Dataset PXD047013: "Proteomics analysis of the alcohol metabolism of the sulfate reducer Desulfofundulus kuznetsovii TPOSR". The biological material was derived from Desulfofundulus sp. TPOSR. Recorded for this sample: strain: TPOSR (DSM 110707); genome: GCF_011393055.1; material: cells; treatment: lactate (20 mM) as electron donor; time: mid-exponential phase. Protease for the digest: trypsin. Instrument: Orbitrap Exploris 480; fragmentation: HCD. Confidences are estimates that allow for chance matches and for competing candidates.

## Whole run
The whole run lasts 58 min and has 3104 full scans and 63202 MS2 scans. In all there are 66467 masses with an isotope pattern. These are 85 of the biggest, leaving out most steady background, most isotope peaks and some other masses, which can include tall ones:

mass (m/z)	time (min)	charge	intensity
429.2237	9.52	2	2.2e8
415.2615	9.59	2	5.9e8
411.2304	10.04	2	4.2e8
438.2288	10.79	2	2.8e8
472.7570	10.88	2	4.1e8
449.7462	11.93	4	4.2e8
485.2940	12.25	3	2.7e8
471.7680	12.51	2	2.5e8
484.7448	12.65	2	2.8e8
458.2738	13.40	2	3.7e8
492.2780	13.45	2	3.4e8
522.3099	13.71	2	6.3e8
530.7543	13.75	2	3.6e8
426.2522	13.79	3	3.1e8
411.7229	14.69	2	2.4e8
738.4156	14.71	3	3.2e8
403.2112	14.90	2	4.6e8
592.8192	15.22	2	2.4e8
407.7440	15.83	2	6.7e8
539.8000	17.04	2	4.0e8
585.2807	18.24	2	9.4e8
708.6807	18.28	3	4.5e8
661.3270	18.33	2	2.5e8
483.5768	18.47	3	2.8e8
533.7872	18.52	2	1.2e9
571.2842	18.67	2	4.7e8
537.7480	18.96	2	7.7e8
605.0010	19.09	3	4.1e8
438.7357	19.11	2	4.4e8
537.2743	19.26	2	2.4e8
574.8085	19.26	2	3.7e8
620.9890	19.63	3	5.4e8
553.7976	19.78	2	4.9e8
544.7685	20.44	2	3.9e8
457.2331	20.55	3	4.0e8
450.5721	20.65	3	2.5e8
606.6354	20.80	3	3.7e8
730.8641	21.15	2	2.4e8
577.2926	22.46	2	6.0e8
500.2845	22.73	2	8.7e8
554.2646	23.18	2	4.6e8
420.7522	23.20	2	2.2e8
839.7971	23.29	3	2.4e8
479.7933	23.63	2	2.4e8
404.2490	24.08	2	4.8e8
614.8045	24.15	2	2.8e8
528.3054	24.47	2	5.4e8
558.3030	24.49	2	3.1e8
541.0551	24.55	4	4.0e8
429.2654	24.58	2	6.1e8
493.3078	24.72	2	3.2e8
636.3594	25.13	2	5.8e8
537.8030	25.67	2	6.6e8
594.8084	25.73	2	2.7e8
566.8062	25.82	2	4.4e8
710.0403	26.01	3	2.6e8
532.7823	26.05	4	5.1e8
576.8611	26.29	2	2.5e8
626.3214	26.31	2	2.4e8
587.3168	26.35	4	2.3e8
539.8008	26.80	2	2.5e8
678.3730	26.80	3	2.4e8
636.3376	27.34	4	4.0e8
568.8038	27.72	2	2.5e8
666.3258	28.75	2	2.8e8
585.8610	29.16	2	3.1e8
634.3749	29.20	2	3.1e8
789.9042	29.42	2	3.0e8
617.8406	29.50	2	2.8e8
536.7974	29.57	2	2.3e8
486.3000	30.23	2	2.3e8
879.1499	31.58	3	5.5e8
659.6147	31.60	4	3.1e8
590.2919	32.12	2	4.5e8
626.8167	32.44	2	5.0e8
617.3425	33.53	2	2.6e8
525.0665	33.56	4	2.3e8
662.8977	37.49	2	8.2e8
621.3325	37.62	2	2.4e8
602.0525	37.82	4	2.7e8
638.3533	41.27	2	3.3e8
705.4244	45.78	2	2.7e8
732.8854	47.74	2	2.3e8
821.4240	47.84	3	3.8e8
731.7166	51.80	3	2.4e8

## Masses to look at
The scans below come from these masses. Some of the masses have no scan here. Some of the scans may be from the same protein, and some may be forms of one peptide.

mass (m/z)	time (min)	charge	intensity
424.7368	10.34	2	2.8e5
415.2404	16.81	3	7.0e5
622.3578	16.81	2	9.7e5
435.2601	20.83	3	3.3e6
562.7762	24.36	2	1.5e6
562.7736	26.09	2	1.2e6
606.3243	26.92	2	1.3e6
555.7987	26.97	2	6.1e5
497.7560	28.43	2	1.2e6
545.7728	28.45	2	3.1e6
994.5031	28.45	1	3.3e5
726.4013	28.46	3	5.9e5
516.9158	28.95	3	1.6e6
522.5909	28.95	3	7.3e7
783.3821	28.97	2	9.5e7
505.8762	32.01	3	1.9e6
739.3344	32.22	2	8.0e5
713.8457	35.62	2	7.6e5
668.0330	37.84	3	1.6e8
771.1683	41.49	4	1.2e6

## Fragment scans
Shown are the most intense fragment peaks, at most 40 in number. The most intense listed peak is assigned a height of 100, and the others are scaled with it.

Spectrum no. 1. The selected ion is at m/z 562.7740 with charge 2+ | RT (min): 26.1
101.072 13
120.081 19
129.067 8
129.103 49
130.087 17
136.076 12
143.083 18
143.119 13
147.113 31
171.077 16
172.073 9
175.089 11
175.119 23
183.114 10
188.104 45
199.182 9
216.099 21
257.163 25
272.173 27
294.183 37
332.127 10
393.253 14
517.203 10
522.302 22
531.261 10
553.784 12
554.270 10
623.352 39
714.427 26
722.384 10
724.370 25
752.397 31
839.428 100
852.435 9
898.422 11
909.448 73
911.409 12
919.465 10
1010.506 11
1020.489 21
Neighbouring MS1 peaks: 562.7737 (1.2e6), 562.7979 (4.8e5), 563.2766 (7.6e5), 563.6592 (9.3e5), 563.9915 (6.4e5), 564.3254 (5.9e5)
Putative peptide: NTGQW[Oxidation]EVFK
P(correct): 0.90
Protein: Adenylylsulfate reductase subunit A (SAMN02745219_03058, A0A1M6L506, Desulfofundulus thermosubterraneus)
Annotated peaks:
ion	m/z
y7	909.448
y1-H2O	129.103
a2	188.104
y2	294.183
y1	147.113
y5	724.370
y4	522.302
b2	216.099
immonium F	120.081
y1-NH3	130.087
y3	393.253
immonium Q	101.072
y8	1010.506
prec-NH3²⁺	554.270
y6	852.435

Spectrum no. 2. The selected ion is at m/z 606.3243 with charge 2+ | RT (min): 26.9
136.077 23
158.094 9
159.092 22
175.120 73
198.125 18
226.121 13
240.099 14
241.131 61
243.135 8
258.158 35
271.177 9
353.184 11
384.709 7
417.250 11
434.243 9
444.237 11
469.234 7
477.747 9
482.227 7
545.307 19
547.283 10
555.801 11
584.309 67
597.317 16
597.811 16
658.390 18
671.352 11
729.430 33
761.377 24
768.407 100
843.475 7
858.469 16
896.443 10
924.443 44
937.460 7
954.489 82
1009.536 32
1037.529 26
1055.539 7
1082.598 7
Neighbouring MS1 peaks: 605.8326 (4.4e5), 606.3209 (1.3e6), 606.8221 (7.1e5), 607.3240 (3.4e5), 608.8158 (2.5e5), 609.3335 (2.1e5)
Putative peptide: TRWPGYYIR
P(correct): 0.99
Protein: Adenylylsulfate reductase subunit A (SAMN02745219_03058, A0A1M6L506, Desulfofundulus thermosubterraneus)
Annotated peaks:
ion	m/z
y6	768.407
y7	954.489
y1	175.120
b2-NH3	241.131
b7	924.443
b2	258.158
a8	1009.536
b8	1037.529
b6	761.377
immonium Y	136.077
immonium W	159.092
prec-H2O²⁺	597.317
prec-NH3²⁺	597.811
y8²⁺	555.801
b3	444.237
y5	671.352
a7	896.443
y8-NH3²⁺	547.283
y1-NH3	158.094
y2-NH3	271.177
y3-NH3	434.243
y7²⁺	477.747
y7-NH3²⁺	469.234
y7-NH3	937.460
y6²⁺	384.709

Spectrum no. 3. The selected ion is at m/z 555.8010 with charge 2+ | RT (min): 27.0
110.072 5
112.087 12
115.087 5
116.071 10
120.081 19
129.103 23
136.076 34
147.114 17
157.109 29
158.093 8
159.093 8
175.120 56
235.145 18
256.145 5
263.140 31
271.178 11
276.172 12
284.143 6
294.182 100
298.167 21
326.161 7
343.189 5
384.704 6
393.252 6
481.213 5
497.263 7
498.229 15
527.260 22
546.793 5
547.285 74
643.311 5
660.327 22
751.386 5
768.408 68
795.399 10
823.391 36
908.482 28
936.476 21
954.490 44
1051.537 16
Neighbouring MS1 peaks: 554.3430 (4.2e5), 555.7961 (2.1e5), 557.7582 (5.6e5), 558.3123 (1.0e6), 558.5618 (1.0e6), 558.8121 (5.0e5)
Against scan 2, this peptide measures about 101.05 Da lighter. Shared peaks include scan 2's y1, y6, y6²⁺ and y7. Shifted by that mass: that scan's b3 to 343.189 (b2 here), b6 to 660.327 (b5 here), b7 to 823.391 (b6 here), b8 to 936.476 (b7 here).
Putative peptide: RWPGYYIR
P(correct): 0.99
Protein: Adenylylsulfate reductase subunit A (SAMN02745219_03058, A0A1M6L506, Desulfofundulus thermosubterraneus)
Annotated peaks:
ion	m/z
prec-NH3²⁺	547.285
y6	768.408
y1	175.120
y7	954.490
b6	823.391
immonium Y	136.076
y1-H2O	157.109
a7	908.482
b5	660.327
b7	936.476
immonium R-NH3	112.087
y2-NH3	271.178
a6	795.399
y1-NH3	158.093
immonium W	159.093
b2-NH3	326.161
b4	497.263
y6²⁺	384.704
y6-NH3	751.386
b2	343.189
int PGYY	481.213
prec-H2O²⁺	546.793

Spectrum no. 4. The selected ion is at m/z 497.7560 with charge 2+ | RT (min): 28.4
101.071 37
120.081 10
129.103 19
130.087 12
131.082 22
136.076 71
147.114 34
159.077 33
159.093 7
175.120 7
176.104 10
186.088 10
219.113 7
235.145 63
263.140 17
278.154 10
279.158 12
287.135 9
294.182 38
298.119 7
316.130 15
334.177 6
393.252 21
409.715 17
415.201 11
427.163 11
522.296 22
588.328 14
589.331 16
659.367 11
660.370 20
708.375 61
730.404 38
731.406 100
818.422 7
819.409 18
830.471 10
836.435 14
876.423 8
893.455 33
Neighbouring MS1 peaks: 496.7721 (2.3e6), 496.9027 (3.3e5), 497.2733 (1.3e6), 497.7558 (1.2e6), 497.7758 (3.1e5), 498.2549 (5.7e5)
Compared with scan 1, the neutral mass is about 130.04 Da lighter. The peaks in common include scan 1's y1, y2, y3 and y4.
Putative peptide: TGQWEVFK
P(correct): 0.99
Protein: Adenylylsulfate reductase subunit A (SAMN02745219_03058, A0A1M6L506, Desulfofundulus thermosubterraneus)
Annotated peaks:
ion	m/z
y5	708.375
y2	294.182
immonium Q	101.071
y1	147.114
y7	893.455
b2	159.077
a2	131.082
y4	522.296
y3	393.252
y1-H2O	129.103
y6-NH3	819.409
y6-H2O²⁺	409.715
int WE	316.130
y6	836.435
y1-NH3	130.087
int WEV	415.201
immonium F	120.081
int GQ	186.088
b3	287.135
y7-NH3	876.423
int WE-H2O	298.119
immonium W	159.093
y6-H2O	818.422

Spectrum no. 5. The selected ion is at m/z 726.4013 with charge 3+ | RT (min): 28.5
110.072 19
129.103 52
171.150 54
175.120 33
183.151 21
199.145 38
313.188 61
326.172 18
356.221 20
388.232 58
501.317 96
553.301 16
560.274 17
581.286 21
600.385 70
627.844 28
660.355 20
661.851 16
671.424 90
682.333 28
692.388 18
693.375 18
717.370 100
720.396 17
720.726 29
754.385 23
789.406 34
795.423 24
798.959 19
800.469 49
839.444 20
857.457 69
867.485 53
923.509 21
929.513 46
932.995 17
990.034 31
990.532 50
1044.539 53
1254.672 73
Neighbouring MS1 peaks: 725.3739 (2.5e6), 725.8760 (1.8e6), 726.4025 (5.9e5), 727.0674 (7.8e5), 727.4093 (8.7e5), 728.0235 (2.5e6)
Putative peptide: VVNMHTIKPLDEEAVIAAAR
P(correct): 0.99
Protein: Transketolase (SAMN02745219_00566, A0A1M6C240, Desulfofundulus thermosubterraneus)
Annotated peaks:
ion	m/z
y5	501.317
y7	671.424
y12	1254.672
y6	600.385
b3	313.188
y4	388.232
a2	171.150
y16²⁺	867.485
y10	1044.539
y18²⁺ isotope	990.532
y8	800.469
y9	929.513
b2	199.145
b14²⁺	789.406
y1	175.120
y18²⁺	990.034
prec-NH3³⁺	720.726
b6	682.333
y12²⁺	627.844
b7	795.423
b8	923.509
b5	581.286
y18³⁺	660.355
y15²⁺	798.959
immonium H	110.072
int PLD	326.172
y19³⁺	693.375
y17²⁺	932.995
prec-H2O³⁺	720.396

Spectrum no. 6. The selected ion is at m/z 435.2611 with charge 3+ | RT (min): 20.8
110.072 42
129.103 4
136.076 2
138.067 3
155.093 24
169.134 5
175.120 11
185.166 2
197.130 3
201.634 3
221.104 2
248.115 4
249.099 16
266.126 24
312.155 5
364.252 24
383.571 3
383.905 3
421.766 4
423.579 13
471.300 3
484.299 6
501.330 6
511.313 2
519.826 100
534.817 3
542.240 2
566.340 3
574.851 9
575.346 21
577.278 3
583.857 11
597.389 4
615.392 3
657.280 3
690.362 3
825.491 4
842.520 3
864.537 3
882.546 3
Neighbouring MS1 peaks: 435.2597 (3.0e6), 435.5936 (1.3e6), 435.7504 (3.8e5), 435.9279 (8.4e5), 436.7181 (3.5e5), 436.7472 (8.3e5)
Putative peptide: HQPVDLIGLRR
P(correct): 0.99
Protein: Acyl-CoA dehydrogenase (SAMN02745219_01816, A0A1M6GSH8, Desulfofundulus thermosubterraneus)
Annotated peaks:
ion	m/z
y9²⁺	519.826
immonium H	110.072
y6²⁺	364.252
b2	266.126
y10-NH3²⁺	575.346
b2-NH3	249.099
y1	175.120
y10²⁺	583.857
y10-H2O²⁺	574.851
y4-NH3	484.299
y4	501.330
int PV-CO	169.134
int PVD	312.155
y5-NH3	597.389
b2-H2O	248.115
y7²⁺	421.766
y7-NH3	825.491
b5	577.278
b6	690.362
y7	842.520
y8²⁺	471.300
int PV	197.130
y9-NH3²⁺	511.313

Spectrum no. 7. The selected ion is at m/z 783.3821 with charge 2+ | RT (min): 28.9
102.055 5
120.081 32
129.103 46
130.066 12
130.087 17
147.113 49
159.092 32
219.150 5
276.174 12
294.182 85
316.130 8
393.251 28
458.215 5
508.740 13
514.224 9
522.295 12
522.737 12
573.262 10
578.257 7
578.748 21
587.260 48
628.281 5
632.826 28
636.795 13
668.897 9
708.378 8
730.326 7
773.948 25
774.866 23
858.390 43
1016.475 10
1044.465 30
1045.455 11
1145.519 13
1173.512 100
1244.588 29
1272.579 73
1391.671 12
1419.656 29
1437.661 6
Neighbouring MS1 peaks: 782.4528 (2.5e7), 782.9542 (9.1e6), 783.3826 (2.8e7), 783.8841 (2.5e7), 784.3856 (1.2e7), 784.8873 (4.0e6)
Compared with scan 4, this peptide measures about 571.25 Da heavier. The peaks in common include that scan's y1, y2, y3, y4 and y5. Shifted by that mass: scan 4's b2 to 730.326 (b6 here), b3 to 858.390 (b7 here).
Putative peptide: WDRNTGQWEVFK
P(correct): 0.99
Protein: Adenylylsulfate reductase subunit A (SAMN02745219_03058, A0A1M6L506, Desulfofundulus thermosubterraneus)
Annotated peaks:
ion	m/z
b9	1173.512
y2	294.182
b10	1272.579
y1	147.113
b9²⁺	587.260
y1-H2O	129.103
b7	858.390
immonium W	159.092
immonium F	120.081
b8	1044.465
a10	1244.588
b11	1419.656
y3	393.251
y10²⁺	632.826
prec-NH3²⁺	774.866
b9-NH3²⁺	578.748
y1-NH3	130.087
b10²⁺	636.795
a9	1145.519
b8²⁺	522.737
y4	522.295
y2-H2O	276.174
a8	1016.475
b8-NH3²⁺	514.224
y5	708.378
int WE	316.130
b9-H2O²⁺	578.257
b6	730.326
b10-NH3²⁺	628.281
immonium E	102.055
b3	458.215

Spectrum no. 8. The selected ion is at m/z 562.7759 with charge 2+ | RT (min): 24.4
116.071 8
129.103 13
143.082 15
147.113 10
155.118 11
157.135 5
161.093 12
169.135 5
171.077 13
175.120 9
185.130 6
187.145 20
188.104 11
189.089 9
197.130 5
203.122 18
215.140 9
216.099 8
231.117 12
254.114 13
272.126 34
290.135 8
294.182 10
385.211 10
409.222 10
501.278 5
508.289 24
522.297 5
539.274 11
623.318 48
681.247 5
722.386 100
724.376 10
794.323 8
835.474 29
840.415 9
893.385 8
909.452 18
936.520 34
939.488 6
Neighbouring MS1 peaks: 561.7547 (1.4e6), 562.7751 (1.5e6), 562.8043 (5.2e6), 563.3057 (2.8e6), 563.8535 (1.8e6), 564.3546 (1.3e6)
Putative peptide: NTGQW[Oxidation]EVFK
P(correct): 0.40
Alternatives: other (confidence 0.60)
Protein: Adenylylsulfate reductase subunit A (SAMN02745219_03058, A0A1M6L506, Desulfofundulus thermosubterraneus), if the peptide is right
Annotated peaks:
ion	m/z
y7	909.452
y1-H2O	129.103
a2	188.104
y5	724.376
y1	147.113
y2	294.182
b2	216.099
y4	522.297

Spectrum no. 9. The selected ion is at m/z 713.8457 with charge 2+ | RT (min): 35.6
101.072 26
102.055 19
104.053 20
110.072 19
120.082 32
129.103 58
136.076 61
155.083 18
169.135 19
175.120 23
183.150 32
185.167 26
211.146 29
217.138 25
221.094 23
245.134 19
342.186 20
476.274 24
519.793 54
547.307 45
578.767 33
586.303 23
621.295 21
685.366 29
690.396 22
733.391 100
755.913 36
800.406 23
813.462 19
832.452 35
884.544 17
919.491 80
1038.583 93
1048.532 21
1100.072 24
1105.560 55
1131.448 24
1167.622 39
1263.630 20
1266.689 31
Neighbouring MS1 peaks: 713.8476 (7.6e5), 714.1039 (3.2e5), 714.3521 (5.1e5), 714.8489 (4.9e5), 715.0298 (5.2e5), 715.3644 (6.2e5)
Putative peptide: YGTGESVWAGIMR
P(correct): 0.99
Protein: Adenosylhomocysteinase (ahcY, A0A1M6EJK1, Desulfofundulus thermosubterraneus)
Annotated peaks:
ion	m/z
y6	733.391
y8	919.491
immonium Y	136.076
y10	1105.560
y5	547.307
y7	832.452
y4	476.274
y1	175.120
b2	221.094
y9	1048.532
immonium M	104.053
y12	1263.630
immonium E	102.055

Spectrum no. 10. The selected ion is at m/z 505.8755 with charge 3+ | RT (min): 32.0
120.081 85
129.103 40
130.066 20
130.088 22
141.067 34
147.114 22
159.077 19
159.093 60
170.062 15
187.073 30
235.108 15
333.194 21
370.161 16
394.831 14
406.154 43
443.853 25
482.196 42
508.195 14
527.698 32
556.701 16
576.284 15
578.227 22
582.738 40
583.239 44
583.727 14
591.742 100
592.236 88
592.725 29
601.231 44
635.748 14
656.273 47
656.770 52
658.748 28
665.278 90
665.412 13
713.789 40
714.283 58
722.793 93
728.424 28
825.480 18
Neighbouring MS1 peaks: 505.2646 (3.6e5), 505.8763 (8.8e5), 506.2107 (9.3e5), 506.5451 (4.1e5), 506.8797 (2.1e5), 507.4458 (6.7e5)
Putative peptide: ADFPNLDEENWK with a calcium ion in place of two protons (+37.947 Da) (unlocalised)
P(correct): 0.90
Protein: Adenylylsulfate reductase subunit A (SAMN02745219_03058, A0A1M6L506, Desulfofundulus thermosubterraneus)
Annotated peaks:
ion	m/z
y9²⁺	591.742
y11²⁺	722.793
y10²⁺	665.278
immonium F	120.081
immonium W	159.093
y11-NH3²⁺	714.283
y10-NH3²⁺	656.770
y10-H2O²⁺	656.273
y9-H2O²⁺ isotope	583.239
y11³⁺	482.196
y11-H2O²⁺	713.789
y9-H2O²⁺	582.738
y1-H2O	129.103
b2	187.073
y10³⁺	443.853
y1	147.114
y1-NH3	130.088
y2	333.194
a2	159.077
y4	576.284
y9³⁺	394.831

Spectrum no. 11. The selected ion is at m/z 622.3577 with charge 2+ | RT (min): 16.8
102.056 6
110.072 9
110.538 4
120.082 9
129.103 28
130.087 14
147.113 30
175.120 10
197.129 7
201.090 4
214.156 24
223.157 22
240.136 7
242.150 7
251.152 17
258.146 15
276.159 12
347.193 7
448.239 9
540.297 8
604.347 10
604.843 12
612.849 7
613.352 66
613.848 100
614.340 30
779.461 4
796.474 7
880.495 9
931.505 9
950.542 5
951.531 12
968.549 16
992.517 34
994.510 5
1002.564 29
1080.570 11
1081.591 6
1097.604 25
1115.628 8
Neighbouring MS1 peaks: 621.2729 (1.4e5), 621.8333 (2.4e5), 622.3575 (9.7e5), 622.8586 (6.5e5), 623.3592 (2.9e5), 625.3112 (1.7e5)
Putative peptide: QIADRVLTAEK
P(correct): 0.99
Protein: Acyl-CoA dehydrogenase (SAMN02745219_01816, A0A1M6GSH8, Desulfofundulus thermosubterraneus)
Annotated peaks:
ion	m/z
prec-NH3²⁺	613.848
prec-H2O²⁺	613.352
y1	147.113
y9	1002.564
y1-H2O	129.103
b10	1097.604
a2	214.156
b9	968.549
y2-H2O	258.146
y1-NH3	130.087
y2	276.159
b9-NH3	951.531
b10-NH3	1080.570
y4	448.239
b8-NH3	880.495
y8	931.505
b10-H2O²⁺	540.297
y10	1115.628
y3	347.193
b2	242.150
b7	796.474
immonium E	102.056
b9-H2O	950.542

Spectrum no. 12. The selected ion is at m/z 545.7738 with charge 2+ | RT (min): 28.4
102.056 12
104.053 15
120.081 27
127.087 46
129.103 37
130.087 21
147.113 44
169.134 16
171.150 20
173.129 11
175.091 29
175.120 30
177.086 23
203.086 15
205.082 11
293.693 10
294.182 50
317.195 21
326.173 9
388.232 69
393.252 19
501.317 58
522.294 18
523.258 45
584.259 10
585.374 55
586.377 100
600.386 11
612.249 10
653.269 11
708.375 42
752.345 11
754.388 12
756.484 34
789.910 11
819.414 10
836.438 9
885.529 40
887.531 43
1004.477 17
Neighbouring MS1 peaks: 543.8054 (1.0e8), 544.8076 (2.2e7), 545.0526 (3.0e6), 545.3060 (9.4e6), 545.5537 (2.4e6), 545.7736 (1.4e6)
Against scan 1, this peptide measures about 34.00 Da lighter. The peaks in common include scan 1's y1, y2, y3 and y4.
Putative peptide: NT[Dehydrated]GQWEVFK
P(correct): 0.85
Alternatives: other (confidence 0.15)
Protein: Adenylylsulfate reductase subunit A (SAMN02745219_03058, A0A1M6L506, Desulfofundulus thermosubterraneus)
Annotated peaks:
ion	m/z
y2	294.182
y1	147.113
y5	708.375
y1-H2O	129.103
immonium F	120.081
y1-NH3	130.087
y3	393.252
y4	522.294
immonium E	102.056
y6-NH3	819.414
y6	836.438

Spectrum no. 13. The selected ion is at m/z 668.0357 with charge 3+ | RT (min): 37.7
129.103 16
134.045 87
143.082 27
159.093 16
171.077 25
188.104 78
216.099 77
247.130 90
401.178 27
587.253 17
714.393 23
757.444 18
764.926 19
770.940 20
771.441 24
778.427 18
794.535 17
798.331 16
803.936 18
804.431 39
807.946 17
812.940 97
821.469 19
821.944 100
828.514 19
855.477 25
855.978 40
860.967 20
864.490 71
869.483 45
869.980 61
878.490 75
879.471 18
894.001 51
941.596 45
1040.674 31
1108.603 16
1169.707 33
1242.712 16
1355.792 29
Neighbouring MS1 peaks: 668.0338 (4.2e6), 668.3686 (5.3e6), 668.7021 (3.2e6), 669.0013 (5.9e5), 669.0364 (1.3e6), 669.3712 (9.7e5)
Putative peptide: not identified

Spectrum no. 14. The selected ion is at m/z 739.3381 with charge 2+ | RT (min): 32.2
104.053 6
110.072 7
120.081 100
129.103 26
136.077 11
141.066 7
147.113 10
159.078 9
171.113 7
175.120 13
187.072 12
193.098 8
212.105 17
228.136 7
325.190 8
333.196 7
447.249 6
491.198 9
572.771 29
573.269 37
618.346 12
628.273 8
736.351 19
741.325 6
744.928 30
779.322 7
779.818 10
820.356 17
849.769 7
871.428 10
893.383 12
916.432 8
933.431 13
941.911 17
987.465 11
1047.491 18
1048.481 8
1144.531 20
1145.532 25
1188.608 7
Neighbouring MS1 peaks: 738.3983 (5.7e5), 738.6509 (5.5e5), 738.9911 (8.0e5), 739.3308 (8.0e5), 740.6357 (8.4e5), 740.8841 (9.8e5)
Against scan 10, the neutral mass is about 37.94 Da lighter. Recurring here: scan 10's b2, y1 and y2. Moved by the same mass, divided by the ion's charge: scan 10's y9²⁺ to 572.771.
Putative peptide: ADFPNLDEENWK
P(correct): 0.99
Protein: Adenylylsulfate reductase subunit A (SAMN02745219_03058, A0A1M6L506, Desulfofundulus thermosubterraneus)
Annotated peaks:
ion	m/z
immonium F	120.081
y9²⁺ isotope	573.269
y9²⁺	572.771
y1-H2O	129.103
y9 isotope	1145.532
y9	1144.531
y8	1047.491
y6	820.356
y7	933.431
b2	187.072
y1	147.113
a2	159.078
int PNL	325.190
y2	333.196

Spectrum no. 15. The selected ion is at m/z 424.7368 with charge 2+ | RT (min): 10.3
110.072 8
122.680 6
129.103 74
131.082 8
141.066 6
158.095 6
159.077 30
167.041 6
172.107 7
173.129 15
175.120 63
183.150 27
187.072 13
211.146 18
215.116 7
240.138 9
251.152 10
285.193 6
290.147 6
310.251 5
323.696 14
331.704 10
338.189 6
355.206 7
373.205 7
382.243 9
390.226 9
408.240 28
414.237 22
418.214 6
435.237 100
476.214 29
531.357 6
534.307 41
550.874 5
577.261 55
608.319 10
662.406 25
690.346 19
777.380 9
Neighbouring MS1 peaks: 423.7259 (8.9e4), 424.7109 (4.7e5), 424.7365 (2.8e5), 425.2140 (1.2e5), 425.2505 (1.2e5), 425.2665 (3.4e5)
Putative peptide: GEKVPYR
P(correct): 0.99
Protein: Uncharacterized protein (SAMN02745219_00138, A0A1M6AGE7, Desulfofundulus thermosubterraneus)
Annotated peaks:
ion	m/z
y3	435.237
y1	175.120
y4	534.307
a2	159.077
y5	662.406
b4	414.237
b2	187.072
y5²⁺	331.704
y1-NH3	158.095
y3-NH3	418.214

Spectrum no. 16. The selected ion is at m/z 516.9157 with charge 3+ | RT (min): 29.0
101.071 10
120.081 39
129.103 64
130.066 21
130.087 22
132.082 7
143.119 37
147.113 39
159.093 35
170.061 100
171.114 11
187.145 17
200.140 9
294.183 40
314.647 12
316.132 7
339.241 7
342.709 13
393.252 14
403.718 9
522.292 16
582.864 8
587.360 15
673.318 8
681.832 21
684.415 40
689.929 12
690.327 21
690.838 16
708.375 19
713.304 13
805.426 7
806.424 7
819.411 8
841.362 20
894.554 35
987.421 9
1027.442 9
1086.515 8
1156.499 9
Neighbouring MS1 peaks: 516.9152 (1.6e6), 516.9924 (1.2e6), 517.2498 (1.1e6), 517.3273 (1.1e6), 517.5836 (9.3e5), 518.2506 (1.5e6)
Putative peptide: WDRNTGQ[Ammonia-loss]WEVFK
P(correct): 0.35
Alternatives: WDRN[Ammonia-loss]TGQWEVFK (confidence 0.35); other (confidence 0.30)
Protein: Adenylylsulfate reductase subunit A (SAMN02745219_03058, A0A1M6L506, Desulfofundulus thermosubterraneus), if the peptide is right
Annotated peaks, taking the likeliest candidate:
ion	m/z
y1-H2O	129.103
y2	294.183
y1	147.113
immonium F	120.081
immonium W	159.093
y1-NH3	130.087
y11²⁺	681.832
b7	841.362
y5	708.375
y4	522.292
y3	393.252
b6-NH3	713.304
b8	1027.442
y6	819.411

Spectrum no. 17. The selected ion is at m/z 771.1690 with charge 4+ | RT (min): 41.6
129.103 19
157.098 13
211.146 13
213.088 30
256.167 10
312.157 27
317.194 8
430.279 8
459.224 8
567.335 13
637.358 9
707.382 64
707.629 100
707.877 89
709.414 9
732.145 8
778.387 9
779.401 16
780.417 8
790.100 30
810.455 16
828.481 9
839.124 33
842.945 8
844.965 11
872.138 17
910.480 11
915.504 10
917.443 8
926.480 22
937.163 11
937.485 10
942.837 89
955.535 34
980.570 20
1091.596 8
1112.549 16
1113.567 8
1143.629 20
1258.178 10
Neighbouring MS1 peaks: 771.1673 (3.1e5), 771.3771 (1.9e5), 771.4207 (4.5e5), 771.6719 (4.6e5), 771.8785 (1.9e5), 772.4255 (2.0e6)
Putative peptide: unknown

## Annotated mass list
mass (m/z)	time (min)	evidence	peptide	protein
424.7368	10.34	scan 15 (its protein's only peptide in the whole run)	GEKVPYR	Uncharacterized protein (A0A1M6AGE7) (rests on one peptide)
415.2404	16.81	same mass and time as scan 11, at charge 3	QIADRVLTAEK	Acyl-CoA dehydrogenase (A0A1M6GSH8)
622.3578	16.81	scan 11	QIADRVLTAEK	Acyl-CoA dehydrogenase (A0A1M6GSH8)
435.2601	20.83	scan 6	HQPVDLIGLRR	Acyl-CoA dehydrogenase (A0A1M6GSH8)
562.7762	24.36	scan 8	NTGQW[Oxidation]EVFK (only a guess)	Adenylylsulfate reductase subunit A (A0A1M6L506), if the peptide is right
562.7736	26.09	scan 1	NTGQW[Oxidation]EVFK	Adenylylsulfate reductase subunit A (A0A1M6L506)
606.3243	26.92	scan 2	TRWPGYYIR	Adenylylsulfate reductase subunit A (A0A1M6L506)
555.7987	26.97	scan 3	RWPGYYIR	Adenylylsulfate reductase subunit A (A0A1M6L506)
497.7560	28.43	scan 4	TGQWEVFK	Adenylylsulfate reductase subunit A (A0A1M6L506)
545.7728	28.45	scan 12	NT[Dehydrated]GQWEVFK	Adenylylsulfate reductase subunit A (A0A1M6L506)
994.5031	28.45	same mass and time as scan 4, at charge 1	TGQWEVFK	Adenylylsulfate reductase subunit A (A0A1M6L506)
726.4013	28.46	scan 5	VVNMHTIKPLDEEAVIAAAR	Transketolase (A0A1M6C240)
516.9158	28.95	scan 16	WDRNTGQ[Ammonia-loss]WEVFK (only a guess)	Adenylylsulfate reductase subunit A (A0A1M6L506), if the peptide is right
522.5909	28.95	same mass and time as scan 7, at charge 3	WDRNTGQWEVFK	Adenylylsulfate reductase subunit A (A0A1M6L506)
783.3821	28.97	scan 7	WDRNTGQWEVFK	Adenylylsulfate reductase subunit A (A0A1M6L506)
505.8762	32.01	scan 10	ADFPNLDEENWK and a calcium ion in place of two protons (+37.947 Da), position not fixed by the fragments	Adenylylsulfate reductase subunit A (A0A1M6L506)
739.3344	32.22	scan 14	ADFPNLDEENWK	Adenylylsulfate reductase subunit A (A0A1M6L506)
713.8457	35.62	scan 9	YGTGESVWAGIMR	ahcY
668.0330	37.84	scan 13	unassigned	-
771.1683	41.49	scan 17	unassigned	-

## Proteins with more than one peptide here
- Scans 1, 2, 3, 4, 7, 10, 12 and 14: 6 peptides of Adenylylsulfate reductase subunit A (SAMN02745219_03058, A0A1M6L506, Desulfofundulus thermosubterraneus). These scans cover residues 581-601 and 608-619 of its 627 residues. Scans 8 and 16 may belong here too.
- Scans 6 and 11: 2 peptides of Acyl-CoA dehydrogenase (SAMN02745219_01816, A0A1M6GSH8, Desulfofundulus thermosubterraneus). These scans cover residues 560-581 of its 584 residues.